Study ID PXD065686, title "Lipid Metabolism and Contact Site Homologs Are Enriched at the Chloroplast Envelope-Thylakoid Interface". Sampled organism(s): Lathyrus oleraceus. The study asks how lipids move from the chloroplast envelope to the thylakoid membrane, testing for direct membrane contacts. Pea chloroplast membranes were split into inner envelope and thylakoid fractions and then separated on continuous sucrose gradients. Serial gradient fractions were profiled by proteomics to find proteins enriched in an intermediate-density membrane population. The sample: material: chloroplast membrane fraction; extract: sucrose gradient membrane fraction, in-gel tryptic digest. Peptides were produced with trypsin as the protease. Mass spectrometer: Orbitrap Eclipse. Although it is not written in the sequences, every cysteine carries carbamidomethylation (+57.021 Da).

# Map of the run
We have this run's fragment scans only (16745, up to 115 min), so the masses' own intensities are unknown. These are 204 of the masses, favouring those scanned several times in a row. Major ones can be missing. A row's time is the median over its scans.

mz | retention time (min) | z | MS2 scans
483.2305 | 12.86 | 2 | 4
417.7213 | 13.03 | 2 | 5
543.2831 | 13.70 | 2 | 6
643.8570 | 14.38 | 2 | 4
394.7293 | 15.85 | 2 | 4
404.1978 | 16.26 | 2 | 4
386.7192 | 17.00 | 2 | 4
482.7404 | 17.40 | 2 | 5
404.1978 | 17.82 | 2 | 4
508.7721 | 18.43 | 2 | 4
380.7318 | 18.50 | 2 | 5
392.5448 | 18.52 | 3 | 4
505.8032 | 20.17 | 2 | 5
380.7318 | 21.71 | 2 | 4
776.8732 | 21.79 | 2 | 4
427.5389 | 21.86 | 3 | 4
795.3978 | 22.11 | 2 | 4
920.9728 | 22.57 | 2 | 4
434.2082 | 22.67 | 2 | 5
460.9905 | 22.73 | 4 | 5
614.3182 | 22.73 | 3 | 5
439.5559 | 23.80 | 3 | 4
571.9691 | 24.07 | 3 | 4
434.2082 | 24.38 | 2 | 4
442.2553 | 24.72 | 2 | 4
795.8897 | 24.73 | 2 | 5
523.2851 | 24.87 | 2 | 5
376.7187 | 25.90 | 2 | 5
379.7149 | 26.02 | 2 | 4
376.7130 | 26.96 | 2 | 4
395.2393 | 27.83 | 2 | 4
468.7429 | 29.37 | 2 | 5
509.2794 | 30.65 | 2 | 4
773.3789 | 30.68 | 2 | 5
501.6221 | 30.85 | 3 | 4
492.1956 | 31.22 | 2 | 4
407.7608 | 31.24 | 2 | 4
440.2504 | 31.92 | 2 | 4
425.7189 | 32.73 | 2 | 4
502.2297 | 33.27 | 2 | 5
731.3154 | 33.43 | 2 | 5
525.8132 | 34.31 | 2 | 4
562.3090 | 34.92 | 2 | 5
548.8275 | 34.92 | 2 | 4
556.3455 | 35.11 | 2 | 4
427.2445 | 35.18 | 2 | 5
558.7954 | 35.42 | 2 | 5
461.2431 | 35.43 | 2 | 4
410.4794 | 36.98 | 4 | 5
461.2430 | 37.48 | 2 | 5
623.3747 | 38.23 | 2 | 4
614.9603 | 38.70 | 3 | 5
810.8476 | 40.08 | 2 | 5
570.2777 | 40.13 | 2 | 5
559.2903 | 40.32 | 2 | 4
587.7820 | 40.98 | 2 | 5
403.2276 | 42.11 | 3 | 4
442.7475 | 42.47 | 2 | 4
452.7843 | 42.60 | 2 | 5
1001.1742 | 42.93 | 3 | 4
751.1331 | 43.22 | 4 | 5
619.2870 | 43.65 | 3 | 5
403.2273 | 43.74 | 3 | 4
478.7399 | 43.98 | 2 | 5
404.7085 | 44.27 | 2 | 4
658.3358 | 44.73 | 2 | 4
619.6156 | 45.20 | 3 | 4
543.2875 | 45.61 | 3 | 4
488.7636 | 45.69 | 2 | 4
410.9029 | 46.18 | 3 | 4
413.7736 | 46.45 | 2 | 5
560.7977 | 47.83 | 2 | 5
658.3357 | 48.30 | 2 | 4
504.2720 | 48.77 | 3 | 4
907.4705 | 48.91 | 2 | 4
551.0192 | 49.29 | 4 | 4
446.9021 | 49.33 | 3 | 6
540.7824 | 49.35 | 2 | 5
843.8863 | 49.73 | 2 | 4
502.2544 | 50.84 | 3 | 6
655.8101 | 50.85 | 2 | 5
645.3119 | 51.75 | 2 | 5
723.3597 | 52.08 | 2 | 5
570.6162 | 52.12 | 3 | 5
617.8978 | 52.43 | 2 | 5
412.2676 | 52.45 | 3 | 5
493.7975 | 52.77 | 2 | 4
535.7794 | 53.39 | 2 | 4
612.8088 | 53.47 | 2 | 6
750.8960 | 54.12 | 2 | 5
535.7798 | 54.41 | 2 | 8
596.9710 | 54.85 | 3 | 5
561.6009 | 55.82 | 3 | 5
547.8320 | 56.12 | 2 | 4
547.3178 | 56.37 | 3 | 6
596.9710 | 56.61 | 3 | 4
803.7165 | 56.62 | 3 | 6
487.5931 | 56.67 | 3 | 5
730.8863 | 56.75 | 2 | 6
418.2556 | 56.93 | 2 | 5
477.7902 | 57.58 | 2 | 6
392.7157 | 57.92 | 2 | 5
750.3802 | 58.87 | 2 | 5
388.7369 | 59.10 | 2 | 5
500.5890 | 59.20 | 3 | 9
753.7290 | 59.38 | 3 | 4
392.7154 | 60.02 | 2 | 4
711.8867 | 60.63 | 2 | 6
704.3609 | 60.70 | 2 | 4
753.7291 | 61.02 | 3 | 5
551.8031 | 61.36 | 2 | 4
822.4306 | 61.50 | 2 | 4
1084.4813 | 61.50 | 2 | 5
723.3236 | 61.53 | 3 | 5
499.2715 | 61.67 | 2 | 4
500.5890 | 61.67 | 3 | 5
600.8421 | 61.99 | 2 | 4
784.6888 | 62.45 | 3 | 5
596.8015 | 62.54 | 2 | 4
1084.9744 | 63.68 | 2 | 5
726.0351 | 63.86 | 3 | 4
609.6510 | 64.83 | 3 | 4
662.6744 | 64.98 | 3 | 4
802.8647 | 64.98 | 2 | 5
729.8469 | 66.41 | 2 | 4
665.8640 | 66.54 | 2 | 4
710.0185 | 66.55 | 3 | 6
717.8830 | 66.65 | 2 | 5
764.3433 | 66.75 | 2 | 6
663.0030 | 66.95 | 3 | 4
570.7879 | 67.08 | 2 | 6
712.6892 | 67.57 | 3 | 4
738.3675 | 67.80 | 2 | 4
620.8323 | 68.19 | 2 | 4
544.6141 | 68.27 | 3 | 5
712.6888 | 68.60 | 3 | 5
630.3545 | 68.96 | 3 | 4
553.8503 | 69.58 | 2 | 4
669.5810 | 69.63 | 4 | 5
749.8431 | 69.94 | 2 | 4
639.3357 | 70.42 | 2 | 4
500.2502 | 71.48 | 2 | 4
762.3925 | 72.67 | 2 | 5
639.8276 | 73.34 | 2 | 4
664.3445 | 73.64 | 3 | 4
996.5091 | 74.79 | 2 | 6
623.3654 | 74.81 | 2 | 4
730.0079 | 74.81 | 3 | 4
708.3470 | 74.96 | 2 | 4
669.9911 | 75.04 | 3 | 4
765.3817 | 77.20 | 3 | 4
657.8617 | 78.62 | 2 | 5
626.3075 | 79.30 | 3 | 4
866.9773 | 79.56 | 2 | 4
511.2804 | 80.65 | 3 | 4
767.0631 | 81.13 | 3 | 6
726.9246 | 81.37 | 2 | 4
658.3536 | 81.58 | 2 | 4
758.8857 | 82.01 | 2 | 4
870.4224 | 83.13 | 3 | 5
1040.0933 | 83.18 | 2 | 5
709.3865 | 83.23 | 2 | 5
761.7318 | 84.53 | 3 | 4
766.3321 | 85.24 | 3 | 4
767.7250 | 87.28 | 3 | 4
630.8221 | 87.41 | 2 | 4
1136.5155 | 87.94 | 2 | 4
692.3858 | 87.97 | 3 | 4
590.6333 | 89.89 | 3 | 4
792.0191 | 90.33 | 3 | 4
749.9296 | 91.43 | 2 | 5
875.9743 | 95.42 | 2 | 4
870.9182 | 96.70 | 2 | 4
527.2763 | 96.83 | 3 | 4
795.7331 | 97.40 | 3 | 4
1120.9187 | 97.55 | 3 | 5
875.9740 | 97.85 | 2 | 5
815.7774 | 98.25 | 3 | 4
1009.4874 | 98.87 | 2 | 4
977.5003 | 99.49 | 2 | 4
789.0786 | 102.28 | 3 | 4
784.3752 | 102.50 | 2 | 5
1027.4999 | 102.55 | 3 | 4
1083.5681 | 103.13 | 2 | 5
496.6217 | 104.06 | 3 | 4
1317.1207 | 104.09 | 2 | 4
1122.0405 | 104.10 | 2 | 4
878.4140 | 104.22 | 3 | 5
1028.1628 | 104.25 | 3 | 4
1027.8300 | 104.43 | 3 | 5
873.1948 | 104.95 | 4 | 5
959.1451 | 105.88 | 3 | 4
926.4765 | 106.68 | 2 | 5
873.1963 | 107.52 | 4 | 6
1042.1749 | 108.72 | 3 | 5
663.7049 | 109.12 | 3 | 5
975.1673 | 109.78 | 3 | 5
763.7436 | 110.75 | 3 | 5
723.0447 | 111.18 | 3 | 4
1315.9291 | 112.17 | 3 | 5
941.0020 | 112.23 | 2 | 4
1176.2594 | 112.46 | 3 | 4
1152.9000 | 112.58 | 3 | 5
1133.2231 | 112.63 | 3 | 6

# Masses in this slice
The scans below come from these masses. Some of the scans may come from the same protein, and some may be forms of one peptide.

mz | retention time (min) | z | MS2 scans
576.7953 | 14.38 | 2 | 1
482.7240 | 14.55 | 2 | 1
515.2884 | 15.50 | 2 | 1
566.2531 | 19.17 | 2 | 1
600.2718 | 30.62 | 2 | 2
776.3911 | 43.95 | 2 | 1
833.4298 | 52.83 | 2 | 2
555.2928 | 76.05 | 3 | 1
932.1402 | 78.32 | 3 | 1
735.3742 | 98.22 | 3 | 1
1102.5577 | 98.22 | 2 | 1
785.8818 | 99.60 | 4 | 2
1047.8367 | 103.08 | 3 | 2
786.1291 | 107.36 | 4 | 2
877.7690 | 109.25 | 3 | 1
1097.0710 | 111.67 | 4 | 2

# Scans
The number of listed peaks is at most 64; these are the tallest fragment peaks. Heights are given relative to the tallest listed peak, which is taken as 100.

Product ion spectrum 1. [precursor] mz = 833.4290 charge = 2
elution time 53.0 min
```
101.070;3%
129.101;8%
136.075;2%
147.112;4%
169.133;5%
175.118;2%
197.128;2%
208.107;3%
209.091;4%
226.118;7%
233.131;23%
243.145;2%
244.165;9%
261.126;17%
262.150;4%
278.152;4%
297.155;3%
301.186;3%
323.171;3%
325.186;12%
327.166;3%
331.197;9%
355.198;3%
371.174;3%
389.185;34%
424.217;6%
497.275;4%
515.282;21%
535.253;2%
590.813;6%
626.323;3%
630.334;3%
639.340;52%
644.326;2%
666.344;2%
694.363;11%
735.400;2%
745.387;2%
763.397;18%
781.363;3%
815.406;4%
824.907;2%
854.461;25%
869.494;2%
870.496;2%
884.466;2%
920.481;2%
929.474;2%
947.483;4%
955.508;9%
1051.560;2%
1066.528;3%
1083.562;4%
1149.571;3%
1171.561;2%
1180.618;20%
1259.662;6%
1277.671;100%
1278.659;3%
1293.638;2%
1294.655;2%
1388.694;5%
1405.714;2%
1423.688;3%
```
Putative peptide: M[Oxidation]IQPPQTPLEPSPSK (very strong)
Source protein: CGL160/ATPI domain-containing protein (KIW84_073667, A0A9D4ZZC8)
Ion assignments: 147.11 (y_1 +K), 331.20 (y_3 +PS), 515.28 (y_5 +PS), 644.33 (y_6 +E), 854.46 (y_8 +PL), 955.51 (y_9 +T), 1083.56 (y_10 +Q), 1180.62 (y_11 +P), 590.81 (y_11²⁺), 1277.67 (y_12 +P), 639.34 (y_12²⁺), 261.13 (b_2 +M[Oxidation]I), 389.19 (b_3 +Q), 129.10 (y_1-H2O), 497.28 (y_5-H2O), 1259.66 (y_12-H2O), 630.33 (y_12-H2O²⁺), 1388.69 (y_13-NH3), 694.36 (y_13-H2O²⁺), 197.13 (b_2-CH4SO), 325.19 (b_3-CH4SO), 371.17 (b_3-H2O), 233.13 (a_2), 824.91 (p-NH3²⁺), 226.12 (int(QP)), 323.17 (int(QPP)), 327.17 (int(PQT)), 424.22 (int(PPQT)), 666.34 (int(PQTPLE)), 101.07 (imm. Q)

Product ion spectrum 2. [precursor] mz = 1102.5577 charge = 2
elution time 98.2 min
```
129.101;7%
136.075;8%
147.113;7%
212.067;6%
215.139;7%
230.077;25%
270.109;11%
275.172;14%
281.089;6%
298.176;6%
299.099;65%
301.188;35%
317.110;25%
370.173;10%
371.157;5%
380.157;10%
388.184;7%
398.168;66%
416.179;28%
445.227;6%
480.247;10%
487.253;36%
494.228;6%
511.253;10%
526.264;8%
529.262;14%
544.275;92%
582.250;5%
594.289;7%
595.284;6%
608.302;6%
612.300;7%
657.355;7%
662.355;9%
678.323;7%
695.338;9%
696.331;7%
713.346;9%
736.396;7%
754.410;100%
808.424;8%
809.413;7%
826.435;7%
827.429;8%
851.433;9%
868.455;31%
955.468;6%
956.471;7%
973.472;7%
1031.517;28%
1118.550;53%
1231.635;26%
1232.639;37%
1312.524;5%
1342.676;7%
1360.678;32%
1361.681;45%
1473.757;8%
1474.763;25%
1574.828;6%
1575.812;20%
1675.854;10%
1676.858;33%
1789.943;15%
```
Putative peptide: DNSVITTLELSYNPIGPDGAK (very strong)
Source protein: Protein NLRC3 (KIW84_023345, A0A9D4YDX6)
Ion assignments: 147.11 (y_1 +K), 275.17 (y_3 +GA), 487.25 (y_5 +PD), 544.28 (y_6 +G), 657.36 (y_7 +I), 754.41 (y_8 +P), 868.46 (y_9 +N), 1031.52 (y_10 +Y), 1118.55 (y_11 +S), 1231.64 (y_12 +L), 1360.68 (y_13 +E), 1473.76 (y_14 +L), 1675.85 (y_16 +TT), 230.08 (b_2 +DN), 317.11 (b_3 +S), 416.18 (b_4 +V), 529.26 (b_5 +I), 129.10 (y_1-H2O), 526.26 (y_6-H2O), 736.40 (y_8-H2O), 851.43 (y_9-NH3), 1342.68 (y_13-H2O), 212.07 (b_2-H2O), 299.10 (b_3-H2O), 398.17 (b_4-H2O), 511.25 (b_5-H2O), 612.30 (b_6-H2O), 713.35 (b_7-H2O), 826.44 (b_8-H2O), 955.47 (b_9-H2O), 388.18 (a_4), 215.14 (int(IT)), 270.11 (int(GPD)), 445.23 (int(TTLE)), 480.25 (int(PIGPD)), 136.08 (imm. Y), 956.47 (b_9-H2O iso1), 1232.64 (y_12 iso1), 1361.68 (y_13 iso1)

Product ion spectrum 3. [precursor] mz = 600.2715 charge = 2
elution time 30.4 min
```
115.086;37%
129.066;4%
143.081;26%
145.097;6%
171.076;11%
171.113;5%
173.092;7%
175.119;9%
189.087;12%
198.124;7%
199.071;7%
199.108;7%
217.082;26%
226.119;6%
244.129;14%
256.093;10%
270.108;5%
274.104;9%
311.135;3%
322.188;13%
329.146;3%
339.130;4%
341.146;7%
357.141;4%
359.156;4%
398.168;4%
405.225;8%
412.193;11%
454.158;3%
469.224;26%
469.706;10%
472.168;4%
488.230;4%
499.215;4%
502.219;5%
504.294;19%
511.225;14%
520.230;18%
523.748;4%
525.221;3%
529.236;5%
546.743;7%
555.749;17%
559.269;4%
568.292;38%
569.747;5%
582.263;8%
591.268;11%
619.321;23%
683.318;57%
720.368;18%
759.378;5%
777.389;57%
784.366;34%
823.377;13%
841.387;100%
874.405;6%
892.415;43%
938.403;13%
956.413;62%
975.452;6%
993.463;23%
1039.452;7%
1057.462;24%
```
Putative peptide: AATDGTDVM[Oxidation]FR (very strong)
Source protein: CGL160/ATPI domain-containing protein (KIW84_073667, A0A9D4ZZC8)
Ion assignments: 175.12 (y_1 +R), 322.19 (y_2 +F), 469.22 (y_3 +M[Oxidation]), 568.29 (y_4 +V), 683.32 (y_5 +D), 784.37 (y_6 +T), 841.39 (y_7 +G), 956.41 (y_8 +D), 1057.46 (y_9 +T), 529.24 (y_9²⁺), 143.08 (b_2 +AA), 244.13 (b_3 +T), 359.16 (b_4 +D), 405.23 (y_3-CH4SO), 504.29 (y_4-CH4SO), 619.32 (y_5-CH4SO), 720.37 (y_6-CH4SO), 777.39 (y_7-CH4SO), 823.38 (y_7-H2O), 412.19 (y_7-H2O²⁺), 892.42 (y_8-CH4SO), 938.40 (y_8-H2O), 469.71 (y_8-H2O²⁺), 993.46 (y_9-CH4SO), 1039.45 (y_9-H2O), 520.23 (y_9-H2O²⁺), 555.75 (y_10-H2O²⁺), 226.12 (b_3-H2O), 341.15 (b_4-H2O), 398.17 (b_5-H2O), 499.22 (b_6-H2O), 115.09 (a_2), 591.27 (p-H2O²⁺), 145.10 (int(AT-CO)), 173.09 (int(AT)), 189.09 (int(TD-CO)), 199.07 (int(TD-H2O)), 217.08 (int(TD)), 256.09 (int(TDG-H2O)), 274.10 (int(TDG))

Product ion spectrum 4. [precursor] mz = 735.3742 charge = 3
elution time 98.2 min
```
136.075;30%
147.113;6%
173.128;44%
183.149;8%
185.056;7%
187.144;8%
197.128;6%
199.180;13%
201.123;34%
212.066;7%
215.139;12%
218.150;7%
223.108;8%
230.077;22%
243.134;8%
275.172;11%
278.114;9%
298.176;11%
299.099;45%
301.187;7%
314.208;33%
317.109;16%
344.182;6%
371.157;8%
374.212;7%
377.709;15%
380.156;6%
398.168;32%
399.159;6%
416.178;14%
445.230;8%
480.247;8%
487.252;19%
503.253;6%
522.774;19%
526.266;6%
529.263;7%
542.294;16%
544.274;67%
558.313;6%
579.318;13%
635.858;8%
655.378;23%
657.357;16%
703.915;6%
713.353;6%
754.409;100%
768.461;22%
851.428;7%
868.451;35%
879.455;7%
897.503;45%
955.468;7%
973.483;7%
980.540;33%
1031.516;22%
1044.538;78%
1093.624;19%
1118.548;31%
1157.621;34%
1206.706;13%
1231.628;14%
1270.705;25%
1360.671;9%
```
The same neutral mass as scan 2, in a different charge state and at about the same time. Recurring here: scan 2's y_6, y_7, y_8, y_9, y_10, y_11, y_12 and y_13.
Putative peptide: DNSVITTLELSYNPIGPDGAK (very strong)
Source protein: Protein NLRC3 (KIW84_023345, A0A9D4YDX6)
Ion assignments: 147.11 (y_1 +K), 218.15 (y_2 +A), 275.17 (y_3 +G), 487.25 (y_5 +PD), 544.27 (y_6 +G), 657.36 (y_7 +I), 754.41 (y_8 +P), 377.71 (y_8²⁺), 868.45 (y_9 +N), 1031.52 (y_10 +Y), 1118.55 (y_11 +S), 1231.63 (y_12 +L), 1360.67 (y_13 +E), 230.08 (b_2 +DN), 317.11 (b_3 +S), 416.18 (b_4 +V), 529.26 (b_5 +I), 973.48 (b_9), 201.12 (y_2-NH3), 526.27 (y_6-H2O), 851.43 (y_9-NH3), 212.07 (b_2-H2O), 299.10 (b_3-H2O), 398.17 (b_4-H2O), 713.35 (b_7-H2O), 955.47 (b_9-H2O), 187.14 (int(IT-CO)), 197.13 (int(IT-H2O)), 215.14 (int(IT)), 243.13 (int(LE)), 278.11 (int(YN)), 314.21 (int(VIT)), 344.18 (int(TLE)), 445.23 (int(TTLE)), 480.25 (int(PIGPD)), 136.08 (imm. Y)

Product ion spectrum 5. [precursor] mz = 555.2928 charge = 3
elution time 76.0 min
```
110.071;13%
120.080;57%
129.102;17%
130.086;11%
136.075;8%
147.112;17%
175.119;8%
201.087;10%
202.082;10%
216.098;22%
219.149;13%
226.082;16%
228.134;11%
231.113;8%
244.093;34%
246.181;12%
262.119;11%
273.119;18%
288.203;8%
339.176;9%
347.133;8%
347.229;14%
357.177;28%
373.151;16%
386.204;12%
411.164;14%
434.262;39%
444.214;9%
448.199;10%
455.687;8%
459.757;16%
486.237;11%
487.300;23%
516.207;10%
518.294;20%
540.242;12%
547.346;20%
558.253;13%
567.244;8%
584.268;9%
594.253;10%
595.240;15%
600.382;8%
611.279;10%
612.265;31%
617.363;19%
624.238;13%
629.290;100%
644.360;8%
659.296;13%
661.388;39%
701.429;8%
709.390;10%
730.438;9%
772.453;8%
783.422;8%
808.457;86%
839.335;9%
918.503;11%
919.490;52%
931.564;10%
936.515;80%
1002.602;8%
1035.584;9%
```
Putative peptide: NEISNAVQFNLSTVK (very strong)
Source protein: Protein TRIGALACTOSYLDIACYLGLYCEROL 4, chloroplastic (KIW84_046252, A0A9D5AVA2)
Ion assignments: 147.11 (y_1 +K), 246.18 (y_2 +V), 347.23 (y_3 +T), 434.26 (y_4 +S), 547.35 (y_5 +L), 661.39 (y_6 +N), 808.46 (y_7 +F), 936.52 (y_8 +Q), 1035.58 (y_9 +V), 518.29 (y_9²⁺), 244.09 (b_2 +NE), 357.18 (b_3 +I), 444.21 (b_4 +S), 558.25 (b_5 +N), 629.29 (b_6 +A), 129.10 (y_1-H2O), 130.09 (y_1-NH3), 644.36 (y_6-NH3), 918.50 (y_8-H2O), 919.49 (y_8-NH3), 459.76 (y_8-H2O²⁺), 226.08 (b_2-H2O), 540.24 (b_5-H2O), 611.28 (b_6-H2O), 612.27 (b_6-NH3), 216.10 (a_2), 202.08 (int(SN)), 228.13 (int(VQ)), 262.12 (int(FN)), 273.12 (int(SNA)), 386.20 (int(ISNA)), 120.08 (imm. F)

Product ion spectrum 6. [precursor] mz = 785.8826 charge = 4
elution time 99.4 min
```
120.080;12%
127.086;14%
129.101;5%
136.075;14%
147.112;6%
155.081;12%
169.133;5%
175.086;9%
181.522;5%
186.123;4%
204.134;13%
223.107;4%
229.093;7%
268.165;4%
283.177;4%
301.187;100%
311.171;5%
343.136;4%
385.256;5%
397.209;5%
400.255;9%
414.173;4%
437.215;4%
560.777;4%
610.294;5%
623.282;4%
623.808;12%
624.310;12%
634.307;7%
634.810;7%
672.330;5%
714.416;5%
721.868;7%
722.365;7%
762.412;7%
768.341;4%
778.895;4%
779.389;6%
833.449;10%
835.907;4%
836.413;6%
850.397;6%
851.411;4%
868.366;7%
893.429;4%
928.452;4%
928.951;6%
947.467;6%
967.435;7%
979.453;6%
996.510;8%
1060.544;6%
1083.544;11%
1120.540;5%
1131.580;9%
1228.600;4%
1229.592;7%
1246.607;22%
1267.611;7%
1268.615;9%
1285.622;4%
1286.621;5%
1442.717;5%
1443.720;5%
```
Putative peptide: GPLENLADHLSDPVNNNAWSYATNFVPGK (strong)
Source protein: Chlorophyll a-b binding protein 8, chloroplastic (CAB8, P27490)
Ion assignments: 147.11 (y_1 +K), 204.13 (y_2 +G), 301.19 (y_3 +P), 400.26 (y_4 +V), 762.41 (y_7 +TNF), 833.45 (y_8 +A), 996.51 (y_9 +Y), 1083.54 (y_10 +S), 155.08 (b_2 +GP), 268.17 (b_3 +L), 397.21 (b_4 +E), 947.47 (b_9), 1060.54 (b_10 +L), 129.10 (y_1-H2O), 186.12 (y_2-H2O), 283.18 (y_3-H2O), 623.28 (b_12-NH3²⁺), 127.09 (a_2), 229.09 (int(NN)), 311.17 (int(PVN)), 343.14 (int(NNN)), 414.17 (int(NNNA)), 437.22 (int(LADH)), 610.29 (int(PVNNNA)), 120.08 (imm. F), 136.08 (imm. Y)

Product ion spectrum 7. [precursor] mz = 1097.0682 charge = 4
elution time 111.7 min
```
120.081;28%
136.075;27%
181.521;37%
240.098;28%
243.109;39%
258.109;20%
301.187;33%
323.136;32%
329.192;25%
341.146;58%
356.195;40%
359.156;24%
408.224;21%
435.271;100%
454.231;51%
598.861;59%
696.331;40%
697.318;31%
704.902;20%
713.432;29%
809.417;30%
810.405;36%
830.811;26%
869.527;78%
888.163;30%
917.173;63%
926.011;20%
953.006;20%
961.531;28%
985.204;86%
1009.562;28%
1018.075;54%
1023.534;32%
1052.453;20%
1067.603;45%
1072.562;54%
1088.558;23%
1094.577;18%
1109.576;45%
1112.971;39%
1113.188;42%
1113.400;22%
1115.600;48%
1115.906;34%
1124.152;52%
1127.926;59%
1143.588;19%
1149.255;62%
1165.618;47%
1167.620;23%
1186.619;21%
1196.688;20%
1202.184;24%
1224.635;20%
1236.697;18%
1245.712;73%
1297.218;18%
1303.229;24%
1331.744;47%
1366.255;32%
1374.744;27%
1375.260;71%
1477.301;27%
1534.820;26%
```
Putative peptide: no reliable match

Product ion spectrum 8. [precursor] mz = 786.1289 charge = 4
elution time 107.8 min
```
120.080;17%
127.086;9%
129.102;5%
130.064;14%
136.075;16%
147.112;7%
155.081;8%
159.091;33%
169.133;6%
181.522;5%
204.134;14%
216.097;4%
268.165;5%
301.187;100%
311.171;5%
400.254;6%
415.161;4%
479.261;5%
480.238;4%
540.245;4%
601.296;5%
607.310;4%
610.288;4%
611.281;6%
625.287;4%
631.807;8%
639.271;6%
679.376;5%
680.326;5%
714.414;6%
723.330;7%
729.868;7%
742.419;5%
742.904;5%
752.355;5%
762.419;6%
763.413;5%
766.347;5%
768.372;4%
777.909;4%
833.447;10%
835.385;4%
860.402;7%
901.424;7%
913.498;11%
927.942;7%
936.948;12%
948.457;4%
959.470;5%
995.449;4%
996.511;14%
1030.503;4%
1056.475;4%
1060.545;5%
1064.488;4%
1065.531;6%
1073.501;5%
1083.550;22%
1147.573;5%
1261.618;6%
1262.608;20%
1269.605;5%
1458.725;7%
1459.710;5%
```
Putative peptide: GPLENLADHLSDPVNN[Deamidated]NAWSYATNFVPGK (very weak); GPLENLADHLSDPVNNN[Deamidated]AWSYATNFVPGK (very weak); GPLENLADHLSDPVN[Deamidated]NNAWSYATNFVPGK (very weak)
Source protein: Chlorophyll a-b binding protein 8, chloroplastic (CAB8, P27490)
Ion assignments for the leading candidate: 147.11 (y_1 +K), 204.13 (y_2 +G), 301.19 (y_3 +P), 400.25 (y_4 +V), 762.42 (y_7 +TNF), 833.45 (y_8 +A), 996.51 (y_9 +Y), 1083.55 (y_10 +S), 1269.61 (y_11 +W), 155.08 (b_2 +GP), 268.17 (b_3 +L), 1060.55 (b_10), 1147.57 (b_11 +S), 1262.61 (b_12 +D), 631.81 (b_12²⁺), 680.33 (b_13²⁺ +P), 1458.73 (b_14 +V), 729.87 (b_14²⁺), 901.42 (b_17²⁺ +NN[Deamidated]N), 936.95 (b_18²⁺ +A), 1073.50 (b_20²⁺ +WS), 129.10 (y_1-H2O), 1065.53 (y_10-H2O), 607.31 (b_6-NH3), 835.39 (b_16-H2O²⁺), 927.94 (b_18-H2O²⁺), 1064.49 (b_20-H2O²⁺), 127.09 (a_2), 216.10 (int(TN)), 311.17 (int(PVN)), 611.28 (int(PVNN[Deamidated]NA)), 120.08 (imm. F), 136.08 (imm. Y), 159.09 (imm. W)

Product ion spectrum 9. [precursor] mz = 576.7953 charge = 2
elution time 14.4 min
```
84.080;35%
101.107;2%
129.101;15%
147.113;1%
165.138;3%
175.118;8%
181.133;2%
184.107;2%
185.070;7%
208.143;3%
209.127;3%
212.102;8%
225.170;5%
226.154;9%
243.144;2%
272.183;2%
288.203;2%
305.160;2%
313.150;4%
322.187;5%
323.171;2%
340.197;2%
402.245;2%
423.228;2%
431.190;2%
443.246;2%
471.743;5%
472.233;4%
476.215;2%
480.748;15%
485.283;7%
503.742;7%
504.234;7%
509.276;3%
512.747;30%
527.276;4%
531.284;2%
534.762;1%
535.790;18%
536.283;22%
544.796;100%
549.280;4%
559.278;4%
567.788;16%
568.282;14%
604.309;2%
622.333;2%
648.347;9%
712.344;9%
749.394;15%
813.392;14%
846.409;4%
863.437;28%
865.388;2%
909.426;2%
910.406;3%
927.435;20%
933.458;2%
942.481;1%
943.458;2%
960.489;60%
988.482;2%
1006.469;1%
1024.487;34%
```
Putative peptide: KPNTYM[Oxidation]NIR (very strong)
Source protein: Peptidase S54 rhomboid domain-containing protein (KIW84_012047, A0A9D5GVL2)
Ion assignments: 175.12 (y_1 +R), 288.20 (y_2 +I), 402.25 (y_3 +N), 549.28 (y_4 +M[Oxidation]), 712.34 (y_5 +Y), 813.39 (y_6 +T), 927.44 (y_7 +N), 1024.49 (y_8 +P), 512.75 (y_8²⁺), 226.15 (b_2 +KP), 340.20 (b_3 +N), 604.31 (b_5 +TY), 865.39 (b_7 +M[Oxidation]N), 485.28 (y_4-CH4SO), 648.35 (y_5-CH4SO), 749.39 (y_6-CH4SO), 863.44 (y_7-CH4SO), 909.43 (y_7-H2O), 910.41 (y_7-NH3), 960.49 (y_8-CH4SO), 1006.47 (y_8-H2O), 480.75 (y_8-CH4SO²⁺), 503.74 (y_8-H2O²⁺), 504.23 (y_8-NH3²⁺), 208.14 (b_2-H2O), 209.13 (b_2-NH3), 322.19 (b_3-H2O), 323.17 (b_3-NH3), 101.11 (a_1), 544.80 (p-CH4SO²⁺), 567.79 (p-H2O²⁺), 568.28 (p-NH3²⁺), 313.15 (int(PNT)), 476.22 (int(PNTY)), 84.08 (imm. K-NH3)

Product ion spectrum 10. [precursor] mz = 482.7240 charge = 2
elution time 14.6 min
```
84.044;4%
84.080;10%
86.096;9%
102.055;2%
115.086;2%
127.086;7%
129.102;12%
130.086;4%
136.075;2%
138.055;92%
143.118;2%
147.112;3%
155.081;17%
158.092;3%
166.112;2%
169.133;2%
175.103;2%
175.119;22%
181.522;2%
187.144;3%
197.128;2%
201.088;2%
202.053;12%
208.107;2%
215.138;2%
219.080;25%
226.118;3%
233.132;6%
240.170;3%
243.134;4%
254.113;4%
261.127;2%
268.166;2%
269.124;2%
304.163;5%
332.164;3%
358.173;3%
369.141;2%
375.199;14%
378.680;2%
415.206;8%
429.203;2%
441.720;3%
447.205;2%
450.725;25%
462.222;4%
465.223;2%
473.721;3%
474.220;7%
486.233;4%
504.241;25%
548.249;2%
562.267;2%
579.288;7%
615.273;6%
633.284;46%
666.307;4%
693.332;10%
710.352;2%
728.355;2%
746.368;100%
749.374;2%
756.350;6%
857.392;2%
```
Putative peptide: AM[Oxidation]LEEAER (very strong)
Source protein: Uncharacterized protein (KIW84_010008, A0A9D4YK10)
Ion assignments: 175.12 (y_1 +R), 304.16 (y_2 +E), 375.20 (y_3 +A), 504.24 (y_4 +E), 633.28 (y_5 +E), 746.37 (y_6 +L), 447.21 (y_7²⁺ +M[Oxidation]), 219.08 (b_2 +AM[Oxidation]), 332.16 (b_3 +L), 158.09 (y_1-NH3), 358.17 (y_3-NH3), 486.23 (y_4-H2O), 615.27 (y_5-H2O), 728.36 (y_6-H2O), 415.21 (y_7-CH4SO²⁺), 155.08 (b_2-CH4SO), 268.17 (b_3-CH4SO), 450.73 (p-CH4SO²⁺), 473.72 (p-H2O²⁺), 201.09 (int(EA)), 215.14 (int(LE-CO)), 233.13 (int(M[Oxidation]L-CO)), 243.13 (int(LE)), 261.13 (int(M[Oxidation]L)), 84.04 (imm. E-H2O), 86.10 (imm. L/I), 102.06 (imm. E)

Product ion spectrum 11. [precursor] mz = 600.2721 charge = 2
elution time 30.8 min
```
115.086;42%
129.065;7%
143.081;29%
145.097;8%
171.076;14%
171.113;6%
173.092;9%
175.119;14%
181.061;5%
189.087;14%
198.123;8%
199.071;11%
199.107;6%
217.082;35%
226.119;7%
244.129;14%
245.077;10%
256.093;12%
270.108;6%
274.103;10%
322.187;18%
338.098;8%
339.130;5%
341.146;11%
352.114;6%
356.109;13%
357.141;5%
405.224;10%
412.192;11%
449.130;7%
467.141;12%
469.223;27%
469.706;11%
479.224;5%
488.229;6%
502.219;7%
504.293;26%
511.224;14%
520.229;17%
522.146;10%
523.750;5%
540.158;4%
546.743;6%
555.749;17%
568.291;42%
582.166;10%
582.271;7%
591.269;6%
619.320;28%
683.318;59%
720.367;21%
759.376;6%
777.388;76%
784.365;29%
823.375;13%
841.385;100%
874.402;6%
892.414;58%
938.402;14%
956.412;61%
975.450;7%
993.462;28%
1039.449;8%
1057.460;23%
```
Same precursor as scan 3 and at about the same time. Shared peaks include scan 3's y_2, y_3, y_4, y_5, y_6, y_7, y_8 and y_9.
Putative peptide: AATDGTDVM[Oxidation]FR (very strong)
Source protein: CGL160/ATPI domain-containing protein (KIW84_073667, A0A9D4ZZC8)
Ion assignments: 175.12 (y_1 +R), 322.19 (y_2 +F), 469.22 (y_3 +M[Oxidation]), 568.29 (y_4 +V), 683.32 (y_5 +D), 784.37 (y_6 +T), 841.39 (y_7 +G), 956.41 (y_8 +D), 1057.46 (y_9 +T), 143.08 (b_2 +AA), 244.13 (b_3 +T), 405.22 (y_3-CH4SO), 504.29 (y_4-CH4SO), 619.32 (y_5-CH4SO), 720.37 (y_6-CH4SO), 777.39 (y_7-CH4SO), 823.38 (y_7-H2O), 412.19 (y_7-H2O²⁺), 892.41 (y_8-CH4SO), 938.40 (y_8-H2O), 469.71 (y_8-H2O²⁺), 993.46 (y_9-CH4SO), 1039.45 (y_9-H2O), 520.23 (y_9-H2O²⁺), 555.75 (y_10-H2O²⁺), 226.12 (b_3-H2O), 341.15 (b_4-H2O), 115.09 (a_2), 591.27 (p-H2O²⁺), 145.10 (int(AT-CO)), 173.09 (int(AT)), 189.09 (int(TD-CO)), 199.07 (int(TD-H2O)), 217.08 (int(TD)), 256.09 (int(TDG-H2O)), 274.10 (int(TDG))

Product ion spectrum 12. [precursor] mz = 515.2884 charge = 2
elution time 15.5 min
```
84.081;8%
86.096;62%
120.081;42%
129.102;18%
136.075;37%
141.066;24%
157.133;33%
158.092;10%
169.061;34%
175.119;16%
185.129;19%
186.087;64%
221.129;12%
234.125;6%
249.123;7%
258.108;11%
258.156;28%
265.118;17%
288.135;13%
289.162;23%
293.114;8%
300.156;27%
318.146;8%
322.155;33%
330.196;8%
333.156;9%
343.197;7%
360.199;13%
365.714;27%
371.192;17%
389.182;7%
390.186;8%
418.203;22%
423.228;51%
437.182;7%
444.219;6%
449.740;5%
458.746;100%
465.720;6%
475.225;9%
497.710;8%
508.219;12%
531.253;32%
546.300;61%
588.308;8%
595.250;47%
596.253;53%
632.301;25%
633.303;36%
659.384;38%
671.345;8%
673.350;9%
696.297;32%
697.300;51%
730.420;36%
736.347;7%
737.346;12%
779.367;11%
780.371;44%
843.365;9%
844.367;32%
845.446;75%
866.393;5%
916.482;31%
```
Putative peptide: IADALKENR (very strong)
Source protein: Protein NLRC3 (KIW84_023345, A0A9D4YDX6)
Ion assignments: 175.12 (y_1 +R), 289.16 (y_2 +N), 418.20 (y_3 +E), 546.30 (y_4 +K), 659.38 (y_5 +L), 330.20 (y_5²⁺), 730.42 (y_6 +A), 365.71 (y_6²⁺), 845.45 (y_7 +D), 423.23 (y_7²⁺), 916.48 (y_8 +A), 458.75 (y_8²⁺), 185.13 (b_2 +IA), 300.16 (b_3 +D), 371.19 (b_4 +A), 158.09 (y_1-NH3), 449.74 (y_8-H2O²⁺), 157.13 (a_2), 343.20 (a_4), 258.11 (int(ADA)), 84.08 (imm. K-NH3), 86.10 (imm. L/I)

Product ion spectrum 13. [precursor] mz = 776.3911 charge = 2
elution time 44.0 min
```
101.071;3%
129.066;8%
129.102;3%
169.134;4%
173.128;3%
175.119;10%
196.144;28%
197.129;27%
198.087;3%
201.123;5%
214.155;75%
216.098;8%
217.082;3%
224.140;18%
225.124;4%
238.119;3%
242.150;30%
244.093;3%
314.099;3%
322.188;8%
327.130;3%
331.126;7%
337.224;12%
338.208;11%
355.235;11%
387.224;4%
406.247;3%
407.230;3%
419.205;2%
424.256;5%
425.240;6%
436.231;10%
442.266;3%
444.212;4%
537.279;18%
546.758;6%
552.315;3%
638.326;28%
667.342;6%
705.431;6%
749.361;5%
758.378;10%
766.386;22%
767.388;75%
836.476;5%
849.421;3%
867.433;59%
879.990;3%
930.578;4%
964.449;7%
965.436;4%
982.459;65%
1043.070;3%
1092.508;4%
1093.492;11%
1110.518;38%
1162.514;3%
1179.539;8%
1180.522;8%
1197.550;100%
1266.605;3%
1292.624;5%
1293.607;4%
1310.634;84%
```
Putative peptide: QILSQDTQTTNFR (very strong)
Source protein: Peptidase S54 rhomboid domain-containing protein (KIW84_012047, A0A9D5GVL2)
Ion assignments: 175.12 (y_1 +R), 322.19 (y_2 +F), 436.23 (y_3 +N), 537.28 (y_4 +T), 638.33 (y_5 +T), 766.39 (y_6 +Q), 867.43 (y_7 +T), 982.46 (y_8 +D), 1110.52 (y_9 +Q), 1197.55 (y_10 +S), 1310.63 (y_11 +L), 242.15 (b_2 +QI), 355.24 (b_3 +L), 442.27 (b_4 +S), 419.21 (y_3-NH3), 749.36 (y_6-NH3), 849.42 (y_7-H2O), 964.45 (y_8-H2O), 965.44 (y_8-NH3), 1092.51 (y_9-H2O), 1093.49 (y_9-NH3), 546.76 (y_9-H2O²⁺), 1179.54 (y_10-H2O), 1180.52 (y_10-NH3), 1292.62 (y_11-H2O), 1293.61 (y_11-NH3), 224.14 (b_2-H2O), 225.12 (b_2-NH3), 337.22 (b_3-H2O), 338.21 (b_3-NH3), 424.26 (b_4-H2O), 425.24 (b_4-NH3), 552.32 (b_5-H2O), 667.34 (b_6-H2O), 101.07 (a_1), 214.16 (a_2), 767.39 (p-H2O²⁺), 173.13 (int(LS-CO)), 198.09 (int(SQ-H2O)), 201.12 (int(LS)), 216.10 (int(SQ)), 217.08 (int(DT)), 244.09 (int(QD)), 331.13 (int(SQD)), 444.21 (int(LSQD))

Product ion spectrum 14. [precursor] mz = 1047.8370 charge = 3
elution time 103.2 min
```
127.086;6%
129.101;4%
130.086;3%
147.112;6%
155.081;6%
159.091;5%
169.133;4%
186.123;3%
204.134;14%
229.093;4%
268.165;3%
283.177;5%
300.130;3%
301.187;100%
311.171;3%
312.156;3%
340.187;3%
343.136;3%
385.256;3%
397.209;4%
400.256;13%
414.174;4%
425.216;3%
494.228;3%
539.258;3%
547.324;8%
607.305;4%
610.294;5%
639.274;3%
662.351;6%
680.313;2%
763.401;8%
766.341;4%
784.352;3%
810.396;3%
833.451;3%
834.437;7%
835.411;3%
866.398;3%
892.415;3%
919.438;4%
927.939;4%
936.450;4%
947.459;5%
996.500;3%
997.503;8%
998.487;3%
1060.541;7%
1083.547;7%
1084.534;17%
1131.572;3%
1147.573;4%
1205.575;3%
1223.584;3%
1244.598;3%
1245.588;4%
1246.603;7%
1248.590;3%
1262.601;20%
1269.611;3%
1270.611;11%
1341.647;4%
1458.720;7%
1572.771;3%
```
Against scan 6, this peptide measures about 0.99 Da heavier. The peaks in common include that scan's b_3, b_4, b_9, b_10, y_1, y_2, y_3 and y_4. Moved by the same mass: that scan's y_7 to 763.40, y_8 to 834.44, y_9 to 997.50, y_10 to 1084.53.
Putative peptide: GPLENLADHLSDPVNNNAWSYATN[Deamidated]FVPGK (very strong)
Source protein: Chlorophyll a-b binding protein 8, chloroplastic (CAB8, P27490)
Ion assignments: 147.11 (y_1 +K), 204.13 (y_2 +G), 301.19 (y_3 +P), 400.26 (y_4 +V), 547.32 (y_5 +F), 662.35 (y_6 +N[Deamidated]), 763.40 (y_7 +T), 834.44 (y_8 +A), 997.50 (y_9 +Y), 1084.53 (y_10 +S), 1270.61 (y_11 +W), 1341.65 (y_12 +A), 155.08 (b_2 +GP), 268.17 (b_3 +L), 397.21 (b_4 +E), 810.40 (b_8), 947.46 (b_9 +H), 1060.54 (b_10 +L), 1147.57 (b_11 +S), 1262.60 (b_12 +D), 1458.72 (b_14 +PV), 1572.77 (b_15 +N), 936.45 (b_18²⁺ +NNA), 129.10 (y_1-H2O), 130.09 (y_1-NH3), 186.12 (y_2-H2O), 283.18 (y_3-H2O), 494.23 (b_5-NH3), 607.31 (b_6-NH3), 1244.60 (b_12-H2O), 892.42 (b_17-NH3²⁺), 927.94 (b_18-NH3²⁺), 127.09 (a_2), 229.09 (int(NN)), 300.13 (int(NNA)), 311.17 (int(PVN)), 312.16 (int(DPV)), 340.19 (int(PLE)), 343.14 (int(NNN)), 414.17 (int(NNNA)), 425.22 (int(PVNN)), 539.26 (int(PVNNN)), 610.29 (int(PVNNNA)), 159.09 (imm. W)

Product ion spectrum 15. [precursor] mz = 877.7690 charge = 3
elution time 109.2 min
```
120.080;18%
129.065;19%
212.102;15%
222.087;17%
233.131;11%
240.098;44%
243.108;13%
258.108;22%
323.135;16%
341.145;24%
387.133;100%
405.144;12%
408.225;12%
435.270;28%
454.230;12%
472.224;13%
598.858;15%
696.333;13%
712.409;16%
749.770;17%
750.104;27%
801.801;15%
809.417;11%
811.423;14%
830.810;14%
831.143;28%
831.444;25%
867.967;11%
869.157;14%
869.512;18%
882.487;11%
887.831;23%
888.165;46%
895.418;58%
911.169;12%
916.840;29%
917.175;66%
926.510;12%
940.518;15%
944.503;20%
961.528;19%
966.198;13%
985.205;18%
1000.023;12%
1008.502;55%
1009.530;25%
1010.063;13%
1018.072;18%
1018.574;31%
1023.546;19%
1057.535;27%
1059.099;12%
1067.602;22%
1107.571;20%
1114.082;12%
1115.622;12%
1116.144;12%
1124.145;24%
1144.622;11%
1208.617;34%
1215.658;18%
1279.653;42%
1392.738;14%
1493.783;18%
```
Putative peptide: EQM[Oxidation]IDTYLQTLATVLGSM[Oxidation]EEAKK (very strong)
Source protein: Multiple organellar RNA editing factor 9 (KIW84_015578, A0A9D5BR69)
Ion assignments: 895.42 (y_8), 1008.50 (y_9 +L), 1107.57 (y_10 +V), 1208.62 (y_11 +T), 1279.65 (y_12 +A), 1392.74 (y_13 +L), 1493.78 (y_14 +T), 811.42 (y_15²⁺ +Q), 867.97 (y_16²⁺ +L), 1000.02 (y_18²⁺ +TY), 1057.54 (y_19²⁺ +D), 1114.08 (y_20²⁺ +I), 258.11 (b_2 +EQ), 405.14 (b_3 +M[Oxidation]), 944.50 (y_9-CH4SO), 1144.62 (y_11-CH4SO), 1215.66 (y_12-CH4SO), 240.10 (b_2-H2O), 341.15 (b_3-CH4SO), 387.13 (b_3-H2O), 454.23 (b_4-CH4SO)

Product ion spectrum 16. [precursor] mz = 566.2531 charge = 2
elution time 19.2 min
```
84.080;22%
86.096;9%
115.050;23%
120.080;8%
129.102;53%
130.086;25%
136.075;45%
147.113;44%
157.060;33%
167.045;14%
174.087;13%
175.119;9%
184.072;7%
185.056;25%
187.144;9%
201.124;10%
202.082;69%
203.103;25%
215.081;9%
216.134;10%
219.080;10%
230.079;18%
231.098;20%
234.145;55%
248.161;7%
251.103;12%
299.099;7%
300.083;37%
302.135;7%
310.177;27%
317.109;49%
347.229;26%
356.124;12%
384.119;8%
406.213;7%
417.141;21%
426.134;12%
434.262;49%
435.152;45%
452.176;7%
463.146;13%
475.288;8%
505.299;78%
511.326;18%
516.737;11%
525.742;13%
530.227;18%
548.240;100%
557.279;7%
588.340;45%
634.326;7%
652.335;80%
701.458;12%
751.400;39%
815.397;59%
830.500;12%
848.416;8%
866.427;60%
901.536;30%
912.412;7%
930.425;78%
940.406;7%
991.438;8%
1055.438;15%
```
Putative peptide: SNDYM[Oxidation]ASLSK (very strong)
Source protein: Uncharacterized protein (KIW84_064100, A0A9D4WBP2)
Ion assignments: 147.11 (y_1 +K), 234.15 (y_2 +S), 347.23 (y_3 +L), 434.26 (y_4 +S), 505.30 (y_5 +A), 652.34 (y_6 +M[Oxidation]), 815.40 (y_7 +Y), 930.43 (y_8 +D), 202.08 (b_2 +SN), 317.11 (b_3 +D), 129.10 (y_1-H2O), 130.09 (y_1-NH3), 216.13 (y_2-H2O), 634.33 (y_6-H2O), 751.40 (y_7-CH4SO), 866.43 (y_8-CH4SO), 912.41 (y_8-H2O), 184.07 (b_2-H2O), 185.06 (b_2-NH3), 299.10 (b_3-H2O), 300.08 (b_3-NH3), 463.15 (b_4-NH3), 174.09 (a_2), 201.12 (int(SL)), 219.08 (int(M[Oxidation]A)), 230.08 (int(ND)), 426.13 (int(DYM[Oxidation])), 84.08 (imm. K-NH3), 86.10 (imm. L/I), 136.08 (imm. Y)

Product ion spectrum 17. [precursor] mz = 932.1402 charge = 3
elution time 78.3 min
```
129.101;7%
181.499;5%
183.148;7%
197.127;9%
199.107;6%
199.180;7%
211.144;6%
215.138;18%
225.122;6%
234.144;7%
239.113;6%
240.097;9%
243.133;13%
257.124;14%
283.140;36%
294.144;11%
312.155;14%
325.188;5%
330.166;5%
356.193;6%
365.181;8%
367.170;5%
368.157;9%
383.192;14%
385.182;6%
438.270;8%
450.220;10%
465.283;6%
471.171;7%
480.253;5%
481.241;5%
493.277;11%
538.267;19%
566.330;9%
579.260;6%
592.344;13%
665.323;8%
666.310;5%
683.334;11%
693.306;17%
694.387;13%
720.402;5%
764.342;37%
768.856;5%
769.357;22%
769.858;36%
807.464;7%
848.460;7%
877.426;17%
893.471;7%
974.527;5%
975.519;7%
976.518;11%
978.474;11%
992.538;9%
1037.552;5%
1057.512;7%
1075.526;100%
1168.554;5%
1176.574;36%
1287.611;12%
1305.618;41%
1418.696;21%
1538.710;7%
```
Putative peptide: ELSAPANPIVQQQIETPTIANESESK (very strong)
Source protein: CGL160/ATPI domain-containing protein (KIW84_073667, A0A9D4ZZC8)
Ion assignments: 234.14 (y_2 +SK), 450.22 (y_4 +SE), 579.26 (y_5 +E), 693.31 (y_6 +N), 764.34 (y_7 +A), 877.43 (y_8 +I), 978.47 (y_9 +T), 1075.53 (y_10 +P), 538.27 (y_10²⁺), 1176.57 (y_11 +T), 1305.62 (y_12 +E), 1418.70 (y_13 +I), 243.13 (b_2 +EL), 330.17 (b_3 +S), 683.33 (b_7), 893.47 (b_9 +PI), 992.54 (b_10 +V), 129.10 (y_1-H2O), 1057.51 (y_10-H2O), 1287.61 (y_12-H2O), 225.12 (b_2-H2O), 312.16 (b_3-H2O), 383.19 (b_4-H2O), 665.32 (b_7-H2O), 666.31 (b_7-NH3), 974.53 (b_10-H2O), 975.52 (b_10-NH3), 215.14 (a_2), 183.15 (int(PI-CO)), 199.11 (int(TP)), 211.14 (int(PI)), 257.12 (int(QQ)), 283.14 (int(PAN)), 325.19 (int(NPI)), 356.19 (int(VQQ)), 385.18 (int(QQQ)), 438.27 (int(PIVQ)), 493.28 (int(PANPI)), 566.33 (int(PIVQQ)), 592.34 (int(PANPIV)), 694.39 (int(PIVQQQ))

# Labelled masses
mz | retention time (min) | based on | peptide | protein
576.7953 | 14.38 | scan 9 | KPNTYM[Oxidation]NIR | Peptidase S54 rhomboid domain-containing protein (A0A9D5GVL2)
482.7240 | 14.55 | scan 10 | AM[Oxidation]LEEAER | Uncharacterized protein (A0A9D4YK10)
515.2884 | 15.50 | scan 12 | IADALKENR | Protein NLRC3 (A0A9D4YDX6)
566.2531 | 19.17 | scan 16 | SNDYM[Oxidation]ASLSK | Uncharacterized protein (A0A9D4WBP2)
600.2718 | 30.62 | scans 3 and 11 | AATDGTDVM[Oxidation]FR | CGL160/ATPI domain-containing protein (A0A9D4ZZC8)
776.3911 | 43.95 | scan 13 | QILSQDTQTTNFR | Peptidase S54 rhomboid domain-containing protein (A0A9D5GVL2)
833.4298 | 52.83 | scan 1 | M[Oxidation]IQPPQTPLEPSPSK | CGL160/ATPI domain-containing protein (A0A9D4ZZC8)
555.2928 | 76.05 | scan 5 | NEISNAVQFNLSTVK | Protein TRIGALACTOSYLDIACYLGLYCEROL 4, chloroplastic (A0A9D5AVA2)
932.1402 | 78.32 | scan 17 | ELSAPANPIVQQQIETPTIANESESK | CGL160/ATPI domain-containing protein (A0A9D4ZZC8)
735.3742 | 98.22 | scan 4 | DNSVITTLELSYNPIGPDGAK | Protein NLRC3 (A0A9D4YDX6)
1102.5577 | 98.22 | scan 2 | DNSVITTLELSYNPIGPDGAK | Protein NLRC3 (A0A9D4YDX6)
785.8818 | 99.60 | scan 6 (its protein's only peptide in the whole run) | GPLENLADHLSDPVNNNAWSYATNFVPGK | CAB8 (rests on one peptide)
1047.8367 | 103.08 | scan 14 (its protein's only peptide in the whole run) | GPLENLADHLSDPVNNNAWSYATN[Deamidated]FVPGK | CAB8 (rests on one peptide)
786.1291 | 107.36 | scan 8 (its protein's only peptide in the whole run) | GPLENLADHLSDPVNN[Deamidated]NAWSYATNFVPGK (site uncertain) | CAB8 (rests on one peptide)
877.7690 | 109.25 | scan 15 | EQM[Oxidation]IDTYLQTLATVLGSM[Oxidation]EEAKK | Multiple organellar RNA editing factor 9 (A0A9D5BR69)
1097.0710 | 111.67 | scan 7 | no label | -

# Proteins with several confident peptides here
- Scans 1, 3, 11 and 17: 3 peptides of CGL160/ATPI domain-containing protein (KIW84_073667, A0A9D4ZZC8). These scans cover residues 89-103, 128-153 and 175-185 of its 343 residues.
- Scans 2, 4 and 12: 2 peptides of Protein NLRC3 (KIW84_023345, A0A9D4YDX6). These scans cover residues 419-427 and 453-473 of its 609 residues.
- Scans 9 and 13: 2 peptides of Peptidase S54 rhomboid domain-containing protein (KIW84_012047, A0A9D5GVL2). These scans cover residues 116-137 of its 416 residues.